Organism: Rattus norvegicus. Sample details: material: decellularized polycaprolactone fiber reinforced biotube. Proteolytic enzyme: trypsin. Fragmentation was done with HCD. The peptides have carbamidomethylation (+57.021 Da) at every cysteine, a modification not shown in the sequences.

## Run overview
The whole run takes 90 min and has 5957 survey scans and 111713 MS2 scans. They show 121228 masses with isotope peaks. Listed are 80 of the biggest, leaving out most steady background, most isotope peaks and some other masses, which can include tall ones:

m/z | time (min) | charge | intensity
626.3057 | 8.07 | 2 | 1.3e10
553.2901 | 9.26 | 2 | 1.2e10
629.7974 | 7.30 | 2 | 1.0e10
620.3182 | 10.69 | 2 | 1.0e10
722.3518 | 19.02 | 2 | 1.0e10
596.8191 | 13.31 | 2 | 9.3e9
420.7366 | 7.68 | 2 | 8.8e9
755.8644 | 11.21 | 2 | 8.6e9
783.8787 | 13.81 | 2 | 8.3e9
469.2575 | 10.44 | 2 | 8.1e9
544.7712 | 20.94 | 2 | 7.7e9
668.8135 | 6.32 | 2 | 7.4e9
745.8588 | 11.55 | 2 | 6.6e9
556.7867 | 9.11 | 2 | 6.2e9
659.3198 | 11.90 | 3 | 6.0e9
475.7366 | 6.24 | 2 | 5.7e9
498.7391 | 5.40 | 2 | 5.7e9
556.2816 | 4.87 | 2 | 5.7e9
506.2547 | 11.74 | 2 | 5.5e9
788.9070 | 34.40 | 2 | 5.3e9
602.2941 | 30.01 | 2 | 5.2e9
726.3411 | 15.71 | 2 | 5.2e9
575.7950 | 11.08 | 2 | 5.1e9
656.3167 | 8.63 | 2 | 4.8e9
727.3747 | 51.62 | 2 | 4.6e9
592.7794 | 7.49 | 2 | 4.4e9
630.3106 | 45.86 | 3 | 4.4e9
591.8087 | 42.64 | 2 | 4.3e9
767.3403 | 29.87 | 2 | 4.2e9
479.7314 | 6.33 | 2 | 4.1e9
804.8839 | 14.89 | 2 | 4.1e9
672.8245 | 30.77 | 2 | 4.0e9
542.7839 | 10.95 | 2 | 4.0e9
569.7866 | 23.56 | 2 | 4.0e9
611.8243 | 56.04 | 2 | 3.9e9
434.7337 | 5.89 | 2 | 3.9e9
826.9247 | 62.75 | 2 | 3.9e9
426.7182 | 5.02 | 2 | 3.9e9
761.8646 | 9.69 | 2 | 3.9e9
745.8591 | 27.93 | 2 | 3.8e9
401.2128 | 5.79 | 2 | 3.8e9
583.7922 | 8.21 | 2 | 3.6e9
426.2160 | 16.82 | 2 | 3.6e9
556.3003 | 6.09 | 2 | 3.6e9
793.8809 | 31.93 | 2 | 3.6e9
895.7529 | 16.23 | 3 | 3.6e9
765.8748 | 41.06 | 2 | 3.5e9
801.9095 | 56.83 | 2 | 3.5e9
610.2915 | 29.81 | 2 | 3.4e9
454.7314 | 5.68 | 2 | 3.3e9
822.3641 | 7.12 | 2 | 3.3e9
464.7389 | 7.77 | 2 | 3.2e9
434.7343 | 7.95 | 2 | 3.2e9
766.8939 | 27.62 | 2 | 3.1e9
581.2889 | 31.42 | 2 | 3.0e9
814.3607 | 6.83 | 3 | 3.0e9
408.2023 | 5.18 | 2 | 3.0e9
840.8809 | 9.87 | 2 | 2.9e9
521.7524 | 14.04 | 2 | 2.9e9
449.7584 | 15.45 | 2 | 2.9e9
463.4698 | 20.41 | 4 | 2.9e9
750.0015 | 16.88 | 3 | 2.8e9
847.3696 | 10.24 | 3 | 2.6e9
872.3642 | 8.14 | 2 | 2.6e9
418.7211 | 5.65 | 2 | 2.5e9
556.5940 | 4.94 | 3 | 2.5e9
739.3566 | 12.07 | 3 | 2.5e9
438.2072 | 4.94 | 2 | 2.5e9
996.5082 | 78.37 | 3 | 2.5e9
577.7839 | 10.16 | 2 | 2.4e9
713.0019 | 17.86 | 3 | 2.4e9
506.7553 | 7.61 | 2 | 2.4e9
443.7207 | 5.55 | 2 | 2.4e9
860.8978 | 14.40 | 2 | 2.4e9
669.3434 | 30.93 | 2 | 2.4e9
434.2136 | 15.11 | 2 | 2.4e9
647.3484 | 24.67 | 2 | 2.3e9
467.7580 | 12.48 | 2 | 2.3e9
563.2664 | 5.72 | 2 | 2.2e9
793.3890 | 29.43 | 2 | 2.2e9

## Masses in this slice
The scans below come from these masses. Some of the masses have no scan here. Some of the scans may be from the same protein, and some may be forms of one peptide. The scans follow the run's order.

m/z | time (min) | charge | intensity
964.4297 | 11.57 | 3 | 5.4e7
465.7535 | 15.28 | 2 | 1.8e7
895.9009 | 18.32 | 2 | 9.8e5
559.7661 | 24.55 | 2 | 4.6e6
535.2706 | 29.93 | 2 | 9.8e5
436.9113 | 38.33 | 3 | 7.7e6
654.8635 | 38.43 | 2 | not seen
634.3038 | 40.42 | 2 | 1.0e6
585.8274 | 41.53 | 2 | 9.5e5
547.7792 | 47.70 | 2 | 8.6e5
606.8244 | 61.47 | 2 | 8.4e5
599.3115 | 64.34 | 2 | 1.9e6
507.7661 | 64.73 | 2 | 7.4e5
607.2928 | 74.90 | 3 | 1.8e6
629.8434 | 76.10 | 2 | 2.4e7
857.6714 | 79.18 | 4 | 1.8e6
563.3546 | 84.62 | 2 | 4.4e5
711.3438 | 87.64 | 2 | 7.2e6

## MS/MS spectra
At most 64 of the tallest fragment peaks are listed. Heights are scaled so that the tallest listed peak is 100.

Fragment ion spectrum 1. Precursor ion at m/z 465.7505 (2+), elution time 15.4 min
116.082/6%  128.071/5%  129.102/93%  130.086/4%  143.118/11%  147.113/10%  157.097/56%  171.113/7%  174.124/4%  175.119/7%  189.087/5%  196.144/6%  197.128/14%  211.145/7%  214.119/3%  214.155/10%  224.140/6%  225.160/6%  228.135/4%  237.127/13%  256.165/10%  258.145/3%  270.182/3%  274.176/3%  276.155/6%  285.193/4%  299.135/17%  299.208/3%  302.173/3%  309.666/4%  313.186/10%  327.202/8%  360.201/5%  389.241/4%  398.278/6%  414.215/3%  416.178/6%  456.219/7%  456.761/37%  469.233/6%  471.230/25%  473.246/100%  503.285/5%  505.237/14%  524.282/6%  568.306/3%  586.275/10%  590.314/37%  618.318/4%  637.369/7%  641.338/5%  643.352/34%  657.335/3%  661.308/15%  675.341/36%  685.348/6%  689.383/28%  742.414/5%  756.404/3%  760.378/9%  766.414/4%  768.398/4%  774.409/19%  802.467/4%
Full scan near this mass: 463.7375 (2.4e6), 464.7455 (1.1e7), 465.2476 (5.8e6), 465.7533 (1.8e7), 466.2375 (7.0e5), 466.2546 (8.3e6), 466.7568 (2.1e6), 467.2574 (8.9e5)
Peak labels: -
Best candidate: no confident match

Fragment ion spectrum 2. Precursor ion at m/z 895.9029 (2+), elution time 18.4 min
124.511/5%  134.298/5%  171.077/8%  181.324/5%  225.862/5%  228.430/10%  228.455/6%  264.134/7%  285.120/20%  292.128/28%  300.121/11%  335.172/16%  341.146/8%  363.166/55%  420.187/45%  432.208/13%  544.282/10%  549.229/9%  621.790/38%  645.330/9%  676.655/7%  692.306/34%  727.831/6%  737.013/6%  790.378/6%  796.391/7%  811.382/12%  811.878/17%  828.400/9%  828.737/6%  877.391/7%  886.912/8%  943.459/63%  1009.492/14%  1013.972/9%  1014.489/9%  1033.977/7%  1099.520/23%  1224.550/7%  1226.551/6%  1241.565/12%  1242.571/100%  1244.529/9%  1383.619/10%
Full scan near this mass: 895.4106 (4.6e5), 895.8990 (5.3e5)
Peak labels: -
Best candidate: none found

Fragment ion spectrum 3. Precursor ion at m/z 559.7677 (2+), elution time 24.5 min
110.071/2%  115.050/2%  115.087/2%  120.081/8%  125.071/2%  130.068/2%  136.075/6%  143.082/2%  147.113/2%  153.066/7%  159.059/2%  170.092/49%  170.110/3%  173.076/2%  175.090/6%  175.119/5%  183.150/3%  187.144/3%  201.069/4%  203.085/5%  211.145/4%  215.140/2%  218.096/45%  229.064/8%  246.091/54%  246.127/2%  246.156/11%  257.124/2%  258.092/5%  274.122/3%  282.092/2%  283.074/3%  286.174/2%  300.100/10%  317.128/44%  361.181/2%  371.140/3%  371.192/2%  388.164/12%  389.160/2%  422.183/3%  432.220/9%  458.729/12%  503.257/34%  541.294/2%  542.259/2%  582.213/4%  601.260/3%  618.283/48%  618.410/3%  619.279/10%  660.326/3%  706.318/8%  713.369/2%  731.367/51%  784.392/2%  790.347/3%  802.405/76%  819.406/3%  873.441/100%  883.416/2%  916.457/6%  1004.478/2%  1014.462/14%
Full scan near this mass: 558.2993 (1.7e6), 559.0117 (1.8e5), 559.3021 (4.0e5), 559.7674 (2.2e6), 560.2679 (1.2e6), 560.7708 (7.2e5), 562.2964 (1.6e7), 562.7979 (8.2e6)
Peak labels: y2+ +RA (246.16); y3+ +D (361.18); y4+ +A (432.22); y5+ +A (503.26); y6+ +D (618.28); y7+ +L (731.37); y8+ +A (802.41); y9+ +A (873.44); y10+ +M (1004.48); b2+ +NM (246.09); b3+ +A (317.13); b4+ +A (388.16); y6-NH3+ (601.26); y8-H2O+ (784.39); b2-NH3+ (229.06); b3-NH3+ (300.10); b4-NH3+ (371.14); a2+ (218.10); AA-CO internal (115.09); AA internal (143.08); MA-CO internal (175.09); MA internal (203.09); MAA internal (274.12); AALD internal (371.19)
Best candidate: NMAALDAADRA - very high

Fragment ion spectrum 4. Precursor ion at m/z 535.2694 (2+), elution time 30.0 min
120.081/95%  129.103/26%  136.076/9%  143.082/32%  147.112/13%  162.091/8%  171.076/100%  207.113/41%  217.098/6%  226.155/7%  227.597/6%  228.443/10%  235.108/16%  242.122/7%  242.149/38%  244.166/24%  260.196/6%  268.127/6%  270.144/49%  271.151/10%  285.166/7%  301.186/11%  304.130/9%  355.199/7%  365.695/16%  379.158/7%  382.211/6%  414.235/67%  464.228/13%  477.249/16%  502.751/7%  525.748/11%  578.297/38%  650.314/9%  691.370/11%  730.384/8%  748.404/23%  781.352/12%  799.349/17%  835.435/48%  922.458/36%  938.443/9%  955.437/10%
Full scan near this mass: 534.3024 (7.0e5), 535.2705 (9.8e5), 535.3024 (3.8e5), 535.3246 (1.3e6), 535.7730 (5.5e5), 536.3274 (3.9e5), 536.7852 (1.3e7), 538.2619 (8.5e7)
Peak labels: y1+ +K (147.11); y2+ +L (260.20); y4+ +GC (477.25); y5+ +T (578.30); y6+ +I (691.37); y7+ +G (748.40); y8+ +S (835.44); y9+ +S (922.46); b2+ +FS (235.11); b4+ +SG (379.16); b7+ +ITG (650.31); y1-H2O+ (129.10); y7-H2O+ (730.38); y7-H2O++ (365.70); b2-H2O+ (217.10); b3-H2O+ (304.13); a2+ (207.11); imm(F) (120.08)
Best candidate: FSSGITGCLK - very high

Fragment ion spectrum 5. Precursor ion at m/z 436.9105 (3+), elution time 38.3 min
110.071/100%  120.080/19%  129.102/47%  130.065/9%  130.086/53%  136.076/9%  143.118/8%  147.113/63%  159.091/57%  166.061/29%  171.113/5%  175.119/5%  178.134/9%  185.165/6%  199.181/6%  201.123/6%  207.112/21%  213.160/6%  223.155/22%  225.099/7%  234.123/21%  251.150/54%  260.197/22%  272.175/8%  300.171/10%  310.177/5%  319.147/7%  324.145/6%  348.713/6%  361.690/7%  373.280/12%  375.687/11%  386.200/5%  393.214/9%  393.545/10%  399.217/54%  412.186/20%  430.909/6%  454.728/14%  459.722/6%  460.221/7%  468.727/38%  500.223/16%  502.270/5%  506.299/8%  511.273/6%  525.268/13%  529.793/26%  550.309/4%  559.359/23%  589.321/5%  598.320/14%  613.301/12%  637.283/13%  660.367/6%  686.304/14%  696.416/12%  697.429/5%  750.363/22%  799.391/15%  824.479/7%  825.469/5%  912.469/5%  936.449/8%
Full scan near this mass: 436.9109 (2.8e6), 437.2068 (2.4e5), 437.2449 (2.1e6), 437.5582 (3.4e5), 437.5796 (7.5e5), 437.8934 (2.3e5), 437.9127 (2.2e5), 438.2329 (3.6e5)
Peak labels: y1+ +K (147.11); y2+ +I (260.20); y3+ +L (373.28); y4+ +W (559.36); y5+ +H (696.42); y5++ (348.71); y6+ +Q (824.48); y8++ +SF (529.79); y9++ +H (598.32); y9+++ (399.22); b2+ +LH (251.15); b6+ (750.36); b6++ (375.69); b7+ +W (936.45); b7++ (468.73); b8++ +L (525.27); y1-H2O+ (129.10); y1-NH3+ (130.09); y9-H2O++ (589.32); b4-H2O++ (234.12); b7-H2O++ (459.72); a2+ (223.16); p-H2O+++ (430.91); HS internal (225.10); WL-CO internal (272.18); WL internal (300.17); HW internal (324.15); HSFQ internal (500.22); HWLI internal (550.31); imm(H) (110.07); imm(F) (120.08); imm(W) (159.09)
Best candidate: LHSFQHWLIK - very high

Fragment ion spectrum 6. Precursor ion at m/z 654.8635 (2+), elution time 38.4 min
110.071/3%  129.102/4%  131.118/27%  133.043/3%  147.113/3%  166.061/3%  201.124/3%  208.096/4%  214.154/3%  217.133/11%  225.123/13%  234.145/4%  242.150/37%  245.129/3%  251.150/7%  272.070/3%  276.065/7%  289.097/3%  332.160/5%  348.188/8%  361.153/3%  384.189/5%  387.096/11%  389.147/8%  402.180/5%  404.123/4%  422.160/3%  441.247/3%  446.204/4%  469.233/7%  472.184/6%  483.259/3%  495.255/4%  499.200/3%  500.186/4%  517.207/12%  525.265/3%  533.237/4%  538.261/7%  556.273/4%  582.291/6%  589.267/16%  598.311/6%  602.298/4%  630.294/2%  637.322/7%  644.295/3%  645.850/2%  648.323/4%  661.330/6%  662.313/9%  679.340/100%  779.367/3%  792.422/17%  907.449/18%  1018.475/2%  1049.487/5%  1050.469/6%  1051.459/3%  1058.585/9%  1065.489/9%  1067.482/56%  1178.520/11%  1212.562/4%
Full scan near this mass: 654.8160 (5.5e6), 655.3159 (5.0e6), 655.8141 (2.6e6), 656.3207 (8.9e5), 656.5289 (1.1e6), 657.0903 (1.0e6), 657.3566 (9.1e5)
Same neutral mass as scan 5, in a different charge state and at about the same time. Recurring here: that scan's b2+, b8++, y1+ and y9++.
Peak labels: y1+ +K (147.11); y8+ (1058.59); y9++ +H (598.31); b2+ +LH (251.15); b8++ (525.27); y1-H2O+ (129.10); p-H2O++ (645.85); imm(H) (110.07)
Best candidate: LHSFQHWLIK - high
Further peaks fit a co-eluting peptide: IQCDIPSFNSK (2+), giving y2+ (234.15); b2+ (242.15); y3+ (348.19); b3+ (402.18); y4+ (495.26); b4+ (517.21); y5+ (582.29); b5+ (630.29); y6+ (679.34); y7+ (792.42); y8+ (907.45); y9+ (1067.48)

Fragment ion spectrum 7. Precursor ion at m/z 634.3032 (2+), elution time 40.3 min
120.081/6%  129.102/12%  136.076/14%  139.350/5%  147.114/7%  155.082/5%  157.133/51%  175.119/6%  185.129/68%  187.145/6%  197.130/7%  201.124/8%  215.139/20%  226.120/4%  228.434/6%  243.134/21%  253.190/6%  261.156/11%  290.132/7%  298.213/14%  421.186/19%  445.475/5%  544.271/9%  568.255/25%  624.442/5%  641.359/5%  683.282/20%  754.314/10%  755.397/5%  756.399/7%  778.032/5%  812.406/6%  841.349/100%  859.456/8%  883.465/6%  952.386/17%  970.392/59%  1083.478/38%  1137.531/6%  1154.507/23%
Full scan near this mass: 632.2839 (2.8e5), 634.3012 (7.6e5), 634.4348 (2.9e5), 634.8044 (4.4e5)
Peak labels: y1+ +K (147.11); y2+ +N (261.16); y3+ +C (421.19); y4+ +F (568.26); y5+ +D (683.28); y6+ +A (754.31); y7+ +S (841.35); y8+ +E (970.39); y9+ +L (1083.48); y10+ +A (1154.51); b2+ +LA (185.13); b3+ +L (298.21); y1-H2O+ (129.10); y8-H2O+ (952.39); a2+ (157.13); LE-CO internal (215.14); LE internal (243.13); imm(F) (120.08)
Best candidate: LALESADFCNK - very high

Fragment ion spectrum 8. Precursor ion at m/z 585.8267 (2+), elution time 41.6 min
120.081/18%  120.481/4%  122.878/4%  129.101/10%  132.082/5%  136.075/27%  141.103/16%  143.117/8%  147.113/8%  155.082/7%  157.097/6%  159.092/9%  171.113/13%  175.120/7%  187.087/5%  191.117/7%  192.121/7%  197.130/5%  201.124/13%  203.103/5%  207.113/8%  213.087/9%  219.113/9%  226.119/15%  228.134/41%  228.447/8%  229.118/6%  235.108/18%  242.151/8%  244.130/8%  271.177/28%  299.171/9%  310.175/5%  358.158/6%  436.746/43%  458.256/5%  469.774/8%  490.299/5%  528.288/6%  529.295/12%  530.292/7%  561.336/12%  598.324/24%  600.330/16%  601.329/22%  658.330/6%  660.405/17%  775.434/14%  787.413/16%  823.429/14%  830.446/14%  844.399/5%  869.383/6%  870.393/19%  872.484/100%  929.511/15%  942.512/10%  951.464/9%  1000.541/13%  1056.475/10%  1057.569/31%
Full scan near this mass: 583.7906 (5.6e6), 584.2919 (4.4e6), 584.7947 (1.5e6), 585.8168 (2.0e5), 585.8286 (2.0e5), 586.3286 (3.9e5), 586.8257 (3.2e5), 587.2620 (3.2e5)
Peak labels: y1+ +R (175.12); y4+ +TLT (490.30); y5+ +A (561.34); y6+ +V (660.41); y7+ +D (775.43); y8+ +P (872.48); y8++ (436.75); y10+ +GA (1000.54); y11+ +G (1057.57); b2+ +IG (171.11); b3+ +G (228.13); b4+ +A (299.17); a2+ (143.12); a4+ (271.18); GAP internal (226.12)
Best candidate: IGGAPDVATLTR - very high

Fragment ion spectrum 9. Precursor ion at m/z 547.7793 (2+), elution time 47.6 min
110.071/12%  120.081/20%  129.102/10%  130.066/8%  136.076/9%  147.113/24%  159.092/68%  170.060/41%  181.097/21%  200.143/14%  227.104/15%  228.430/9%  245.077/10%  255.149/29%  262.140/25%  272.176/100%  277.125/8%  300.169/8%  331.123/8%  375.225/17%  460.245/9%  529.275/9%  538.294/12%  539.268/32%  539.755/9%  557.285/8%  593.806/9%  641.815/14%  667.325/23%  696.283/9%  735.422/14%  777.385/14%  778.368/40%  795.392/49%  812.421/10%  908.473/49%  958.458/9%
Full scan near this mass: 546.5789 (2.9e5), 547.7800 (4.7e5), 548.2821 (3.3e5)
Peak labels: y1+ +K (147.11); y2+ +D (262.14); y3+ +L (375.23); y4+ +Y (538.29); y5+ +E (667.33); y6+ +Q (795.39); y7+ +I (908.47); b2+ +WI (300.17); y1-H2O+ (129.10); y6-H2O+ (777.39); y6-NH3+ (778.37); a2+ (272.18); p-NH3++ (539.27); imm(Y) (136.08); imm(W) (159.09)
Best candidate: WIQEYLDK - very high

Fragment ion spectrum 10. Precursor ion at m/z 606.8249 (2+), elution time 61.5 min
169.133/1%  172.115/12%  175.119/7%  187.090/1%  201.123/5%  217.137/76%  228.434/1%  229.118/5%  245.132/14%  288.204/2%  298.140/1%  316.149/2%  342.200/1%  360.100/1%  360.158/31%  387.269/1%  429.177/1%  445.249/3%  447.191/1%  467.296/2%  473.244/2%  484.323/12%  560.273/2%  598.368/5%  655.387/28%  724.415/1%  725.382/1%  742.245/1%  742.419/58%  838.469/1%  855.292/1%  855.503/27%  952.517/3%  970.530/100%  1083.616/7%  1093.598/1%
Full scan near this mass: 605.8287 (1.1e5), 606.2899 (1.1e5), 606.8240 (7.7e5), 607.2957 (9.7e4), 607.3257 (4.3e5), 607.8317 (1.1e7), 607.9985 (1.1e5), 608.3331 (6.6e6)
Peak labels: y1+ +R (175.12); y2+ +L (288.20); y3+ +V (387.27); y4+ +P (484.32); y5+ +N (598.37); y6+ +G (655.39); y7+ +S (742.42); y8+ +L (855.50); y9+ +D[Dehydrated] (952.52); y4-NH3+ (467.30); y7-H2O+ (724.42); D[Dehydrated]LS internal (298.14)
Best candidate: M[Oxidation]ID[Dehydrated]LSGNPVLR - very low

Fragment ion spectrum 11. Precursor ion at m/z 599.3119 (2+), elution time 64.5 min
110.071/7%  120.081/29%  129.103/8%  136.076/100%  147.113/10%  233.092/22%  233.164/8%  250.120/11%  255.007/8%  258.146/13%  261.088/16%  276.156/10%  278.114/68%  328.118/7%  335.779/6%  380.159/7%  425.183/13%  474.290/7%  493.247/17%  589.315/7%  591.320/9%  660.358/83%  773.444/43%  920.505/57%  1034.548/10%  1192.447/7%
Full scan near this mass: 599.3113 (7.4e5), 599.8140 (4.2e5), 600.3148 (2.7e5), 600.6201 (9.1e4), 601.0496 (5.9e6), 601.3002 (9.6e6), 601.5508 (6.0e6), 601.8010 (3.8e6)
Peak labels: y1+ +K (147.11); y2+ +E (276.16); y4+ +VV (474.29); y5+ +D (589.32); y6+ +A (660.36); y7+ +I (773.44); y8+ +F (920.51); y9+ +N (1034.55); b2+ +YN (278.11); b3+ +F (425.18); y1-H2O+ (129.10); y2-H2O+ (258.15); b2-NH3+ (261.09); a2+ (250.12); imm(F) (120.08); imm(Y) (136.08)
Best candidate: YNFIADVVEK - very high

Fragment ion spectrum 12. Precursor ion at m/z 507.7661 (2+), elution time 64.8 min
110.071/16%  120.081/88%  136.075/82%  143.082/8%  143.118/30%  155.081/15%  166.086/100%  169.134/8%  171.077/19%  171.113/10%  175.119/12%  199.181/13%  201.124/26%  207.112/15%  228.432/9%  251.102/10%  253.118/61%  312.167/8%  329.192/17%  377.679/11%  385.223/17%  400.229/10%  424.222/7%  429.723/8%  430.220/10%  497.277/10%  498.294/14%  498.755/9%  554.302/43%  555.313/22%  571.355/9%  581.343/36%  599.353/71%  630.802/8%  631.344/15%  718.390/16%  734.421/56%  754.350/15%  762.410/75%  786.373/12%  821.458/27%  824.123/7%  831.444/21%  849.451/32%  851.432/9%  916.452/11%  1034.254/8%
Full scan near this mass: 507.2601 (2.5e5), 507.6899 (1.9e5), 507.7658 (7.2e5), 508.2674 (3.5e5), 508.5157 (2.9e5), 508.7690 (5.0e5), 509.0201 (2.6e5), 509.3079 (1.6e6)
Peak labels: y1+ +F (166.09); y2+ +S (253.12); b3+ +RLD (385.22); b4+ +L (498.29); b5+ +T (599.35); b6+ +Y (762.41); b7+ +S (849.45); b5-H2O+ (581.34); b7-H2O+ (831.44); a5+ (571.36); a6+ (734.42); p-H2O++ (498.76); YS internal (251.10); imm(F) (120.08); imm(Y) (136.08)
Best candidate: RLDLTYSF - very high

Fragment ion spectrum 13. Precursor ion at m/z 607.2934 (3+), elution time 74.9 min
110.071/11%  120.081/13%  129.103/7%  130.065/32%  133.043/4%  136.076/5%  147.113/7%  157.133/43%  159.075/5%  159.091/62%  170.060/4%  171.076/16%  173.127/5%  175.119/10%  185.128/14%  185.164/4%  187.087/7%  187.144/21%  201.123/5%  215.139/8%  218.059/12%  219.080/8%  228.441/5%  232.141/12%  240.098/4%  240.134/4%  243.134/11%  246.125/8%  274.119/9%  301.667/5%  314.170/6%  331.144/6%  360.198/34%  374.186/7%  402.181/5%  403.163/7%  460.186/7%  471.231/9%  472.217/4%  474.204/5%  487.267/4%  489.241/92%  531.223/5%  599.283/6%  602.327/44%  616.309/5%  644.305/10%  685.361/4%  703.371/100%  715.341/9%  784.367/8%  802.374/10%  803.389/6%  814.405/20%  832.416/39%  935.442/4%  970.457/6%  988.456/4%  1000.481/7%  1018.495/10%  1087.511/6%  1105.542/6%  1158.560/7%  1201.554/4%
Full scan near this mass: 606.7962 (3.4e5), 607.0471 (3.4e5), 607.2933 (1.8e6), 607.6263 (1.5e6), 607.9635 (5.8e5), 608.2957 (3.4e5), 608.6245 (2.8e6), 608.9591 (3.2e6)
Peak labels: y1+ +R (175.12); y2+ +G (232.14); y3+ +Q (360.20); y4+ +E (489.24); y5+ +I (602.33); y5++ (301.67); y6+ +T (703.37); y7+ +E (832.42); y8+ +W (1018.50); y9+ +S (1105.54); b2+ +AL (185.13); b4+ +GC (402.18); b6+ +LE (644.31); b7+ +A (715.34); b8+ +S (802.37); b9+ +W (988.46); y4-H2O+ (471.23); y4-NH3+ (472.22); y6-H2O+ (685.36); y7-H2O+ (814.41); y8-H2O+ (1000.48); y9-H2O+ (1087.51); y10-H2O+ (1158.56); b8-H2O+ (784.37); b9-H2O+ (970.46); a2+ (157.13); a4+ (374.19); a6+ (616.31); AS internal (159.08); TI-CO internal (187.14); TI internal (215.14); GC internal (218.06); LE internal (243.13); SW-CO internal (246.13); SW internal (274.12); LEA internal (314.17); LGC internal (331.14); CLE internal (403.16); GCLE internal (460.19); CLEA internal (474.20); imm(C(cam)) (133.04); imm(W) (159.09)
Best candidate: ALGCLEASWETIEQGR - very high

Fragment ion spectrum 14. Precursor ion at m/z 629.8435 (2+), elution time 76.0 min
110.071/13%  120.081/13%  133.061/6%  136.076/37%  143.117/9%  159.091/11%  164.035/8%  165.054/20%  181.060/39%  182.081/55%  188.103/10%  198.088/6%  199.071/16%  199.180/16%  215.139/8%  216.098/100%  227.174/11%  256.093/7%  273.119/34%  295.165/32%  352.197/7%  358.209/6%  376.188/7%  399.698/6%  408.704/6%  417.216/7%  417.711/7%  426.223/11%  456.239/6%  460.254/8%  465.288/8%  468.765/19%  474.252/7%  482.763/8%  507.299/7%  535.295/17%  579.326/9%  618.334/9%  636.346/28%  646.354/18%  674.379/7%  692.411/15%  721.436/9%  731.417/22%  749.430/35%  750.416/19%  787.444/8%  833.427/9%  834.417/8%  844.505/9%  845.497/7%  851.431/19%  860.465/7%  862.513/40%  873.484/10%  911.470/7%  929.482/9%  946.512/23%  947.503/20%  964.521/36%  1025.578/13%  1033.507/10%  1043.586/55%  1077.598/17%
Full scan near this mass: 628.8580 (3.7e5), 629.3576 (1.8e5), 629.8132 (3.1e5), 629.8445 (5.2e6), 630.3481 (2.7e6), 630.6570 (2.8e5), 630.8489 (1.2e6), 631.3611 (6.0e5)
Peak labels: y1+ +Y (182.08); y2+ +L (295.17); y5+ +HTL (646.35); y7+ +NL (873.48); y9+ +GL (1043.59); b2+ +SQ (216.10); b3+ +G (273.12); b8+ (851.43); b8++ (426.22); b9+ +L (964.52); b9++ (482.76); b10+ +L (1077.60); y9-H2O+ (1025.58); b2-H2O+ (198.09); b2-NH3+ (199.07); b3-NH3+ (256.09); b8-H2O+ (833.43); b8-H2O++ (417.22); b8-NH3++ (417.71); b9-H2O+ (946.51); b9-NH3++ (474.25); a2+ (188.10); LL-CO internal (199.18); TL internal (215.14); LL internal (227.17); LHT internal (352.20); imm(H) (110.07); imm(Y) (136.08)
Best candidate: SQGLNLHTLLY - very high

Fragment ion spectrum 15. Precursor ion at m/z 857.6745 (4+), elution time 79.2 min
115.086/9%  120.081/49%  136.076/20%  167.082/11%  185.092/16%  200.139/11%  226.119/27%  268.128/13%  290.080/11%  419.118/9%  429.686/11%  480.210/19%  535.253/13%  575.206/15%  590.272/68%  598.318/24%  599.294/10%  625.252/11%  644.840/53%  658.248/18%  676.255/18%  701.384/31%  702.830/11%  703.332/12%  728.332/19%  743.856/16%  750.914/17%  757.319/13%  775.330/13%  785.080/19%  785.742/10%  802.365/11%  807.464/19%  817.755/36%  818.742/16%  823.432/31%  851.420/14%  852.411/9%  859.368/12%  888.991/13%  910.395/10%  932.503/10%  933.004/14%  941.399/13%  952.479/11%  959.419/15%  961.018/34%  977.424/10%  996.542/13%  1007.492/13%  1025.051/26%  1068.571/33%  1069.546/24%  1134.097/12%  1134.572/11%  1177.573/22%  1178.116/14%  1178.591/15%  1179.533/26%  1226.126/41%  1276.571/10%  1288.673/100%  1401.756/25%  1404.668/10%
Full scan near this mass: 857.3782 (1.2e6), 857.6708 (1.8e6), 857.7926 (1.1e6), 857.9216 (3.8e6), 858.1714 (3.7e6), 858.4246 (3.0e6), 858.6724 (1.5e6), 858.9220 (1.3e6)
Peak labels: y8+ (1007.49); y11+ +PAL (1288.67); y11++ (644.84); y12+ +L (1401.76); y12++ (701.38); y13++ +V (750.91); y14++ +L (807.46); y15++ +Y (888.99); y16++ +S (932.50); y17++ +G (961.02); y18++ +A (996.54); y19++ +G (1025.05); y20++ +S (1068.57); y21++ +M (1134.10); y23++ +PS (1226.13); y23+++ (817.76); y24+++ +T (851.42); b2+ +CE (290.08); b3+ +E (419.12); b5+ +GV (575.21); b6+ +T (676.26); b7+ +V (775.33); b9+ +TT (977.42); b6-H2O+ (658.25); b7-H2O+ (757.32); b9-H2O+ (959.42); PS-H2O internal (167.08); PS internal (185.09); PALTNT internal (598.32); imm(Y) (136.08); y16++ iso1 (933.00)
Best candidate: CEEGVTVTTPSMSGAGSYLVLPALTNTHHELR - very high

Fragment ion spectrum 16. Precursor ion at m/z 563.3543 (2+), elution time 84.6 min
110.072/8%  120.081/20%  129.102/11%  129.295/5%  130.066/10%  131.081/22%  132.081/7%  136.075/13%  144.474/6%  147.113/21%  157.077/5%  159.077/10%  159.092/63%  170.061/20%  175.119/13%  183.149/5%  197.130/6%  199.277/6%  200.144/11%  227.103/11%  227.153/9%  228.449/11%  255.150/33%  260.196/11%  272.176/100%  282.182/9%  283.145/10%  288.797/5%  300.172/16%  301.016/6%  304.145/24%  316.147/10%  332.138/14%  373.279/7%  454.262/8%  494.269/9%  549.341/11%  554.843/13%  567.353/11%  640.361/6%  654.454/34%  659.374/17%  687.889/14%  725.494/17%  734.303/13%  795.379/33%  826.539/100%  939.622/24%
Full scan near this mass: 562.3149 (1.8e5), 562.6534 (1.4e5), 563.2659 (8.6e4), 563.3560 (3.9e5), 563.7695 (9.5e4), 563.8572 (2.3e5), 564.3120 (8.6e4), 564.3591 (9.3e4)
Peak labels: y1+ +K (147.11); y2+ +L (260.20); y3+ +L (373.28); y6+ +PIA (654.45); y7+ +A (725.49); y8+ +T (826.54); y9+ +I (939.62); b2+ +WI (300.17); y1-H2O+ (129.10); a2+ (272.18); p-NH3++ (554.84); API internal (282.18); imm(W) (159.09)
Best candidate: WITAPIALLK - very high

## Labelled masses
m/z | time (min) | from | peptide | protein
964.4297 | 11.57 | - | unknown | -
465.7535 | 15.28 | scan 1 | unknown | -
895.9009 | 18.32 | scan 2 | unknown | -
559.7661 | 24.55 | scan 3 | NMAALDAADRA | Cdipt
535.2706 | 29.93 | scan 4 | FSSGITGCLK | Hspg2
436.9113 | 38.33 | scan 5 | LHSFQHWLIK | Mt-atp6
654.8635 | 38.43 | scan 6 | LHSFQHWLIK | Mt-atp6
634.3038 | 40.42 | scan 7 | LALESADFCNK | Slc33a1
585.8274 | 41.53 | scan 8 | IGGAPDVATLTR | Hspg2
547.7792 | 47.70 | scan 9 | WIQEYLDK | Cxcl12
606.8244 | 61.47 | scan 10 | M[Oxidation]ID[Dehydrated]LSGNPVLR (only a guess) | Cdipt, if the peptide is right
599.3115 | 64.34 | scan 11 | YNFIADVVEK | Htra1
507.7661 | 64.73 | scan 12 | RLDLTYSF | Hspg2
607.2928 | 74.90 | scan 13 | ALGCLEASWETIEQGR | Mug1 (or a close relative)
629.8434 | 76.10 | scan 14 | SQGLNLHTLLY | Hspg2
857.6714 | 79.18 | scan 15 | CEEGVTVTTPSMSGAGSYLVLPALTNTHHELR | Hspg2
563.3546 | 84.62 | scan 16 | WITAPIALLK | Cdipt
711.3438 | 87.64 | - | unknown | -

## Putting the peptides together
- Scans 3 and 16: 2 peptides of CDP-diacylglycerol--inositol 3-phosphatidyltransferase (Cdipt, P70500). These scans cover residues 177-186 and 200-210 of its 213 residues. Scan 10 may belong here too.
- Scans 4, 8, 12, 14 and 15: 5 peptides of Basement membrane-specific heparan sulfate proteoglycan core protein (Hspg2, A0A8I6ASH2). These scans cover residues 3918-3949, 4040-4050, 4083-4090, 4330-4341 and 4344-4353 of its 4387 residues.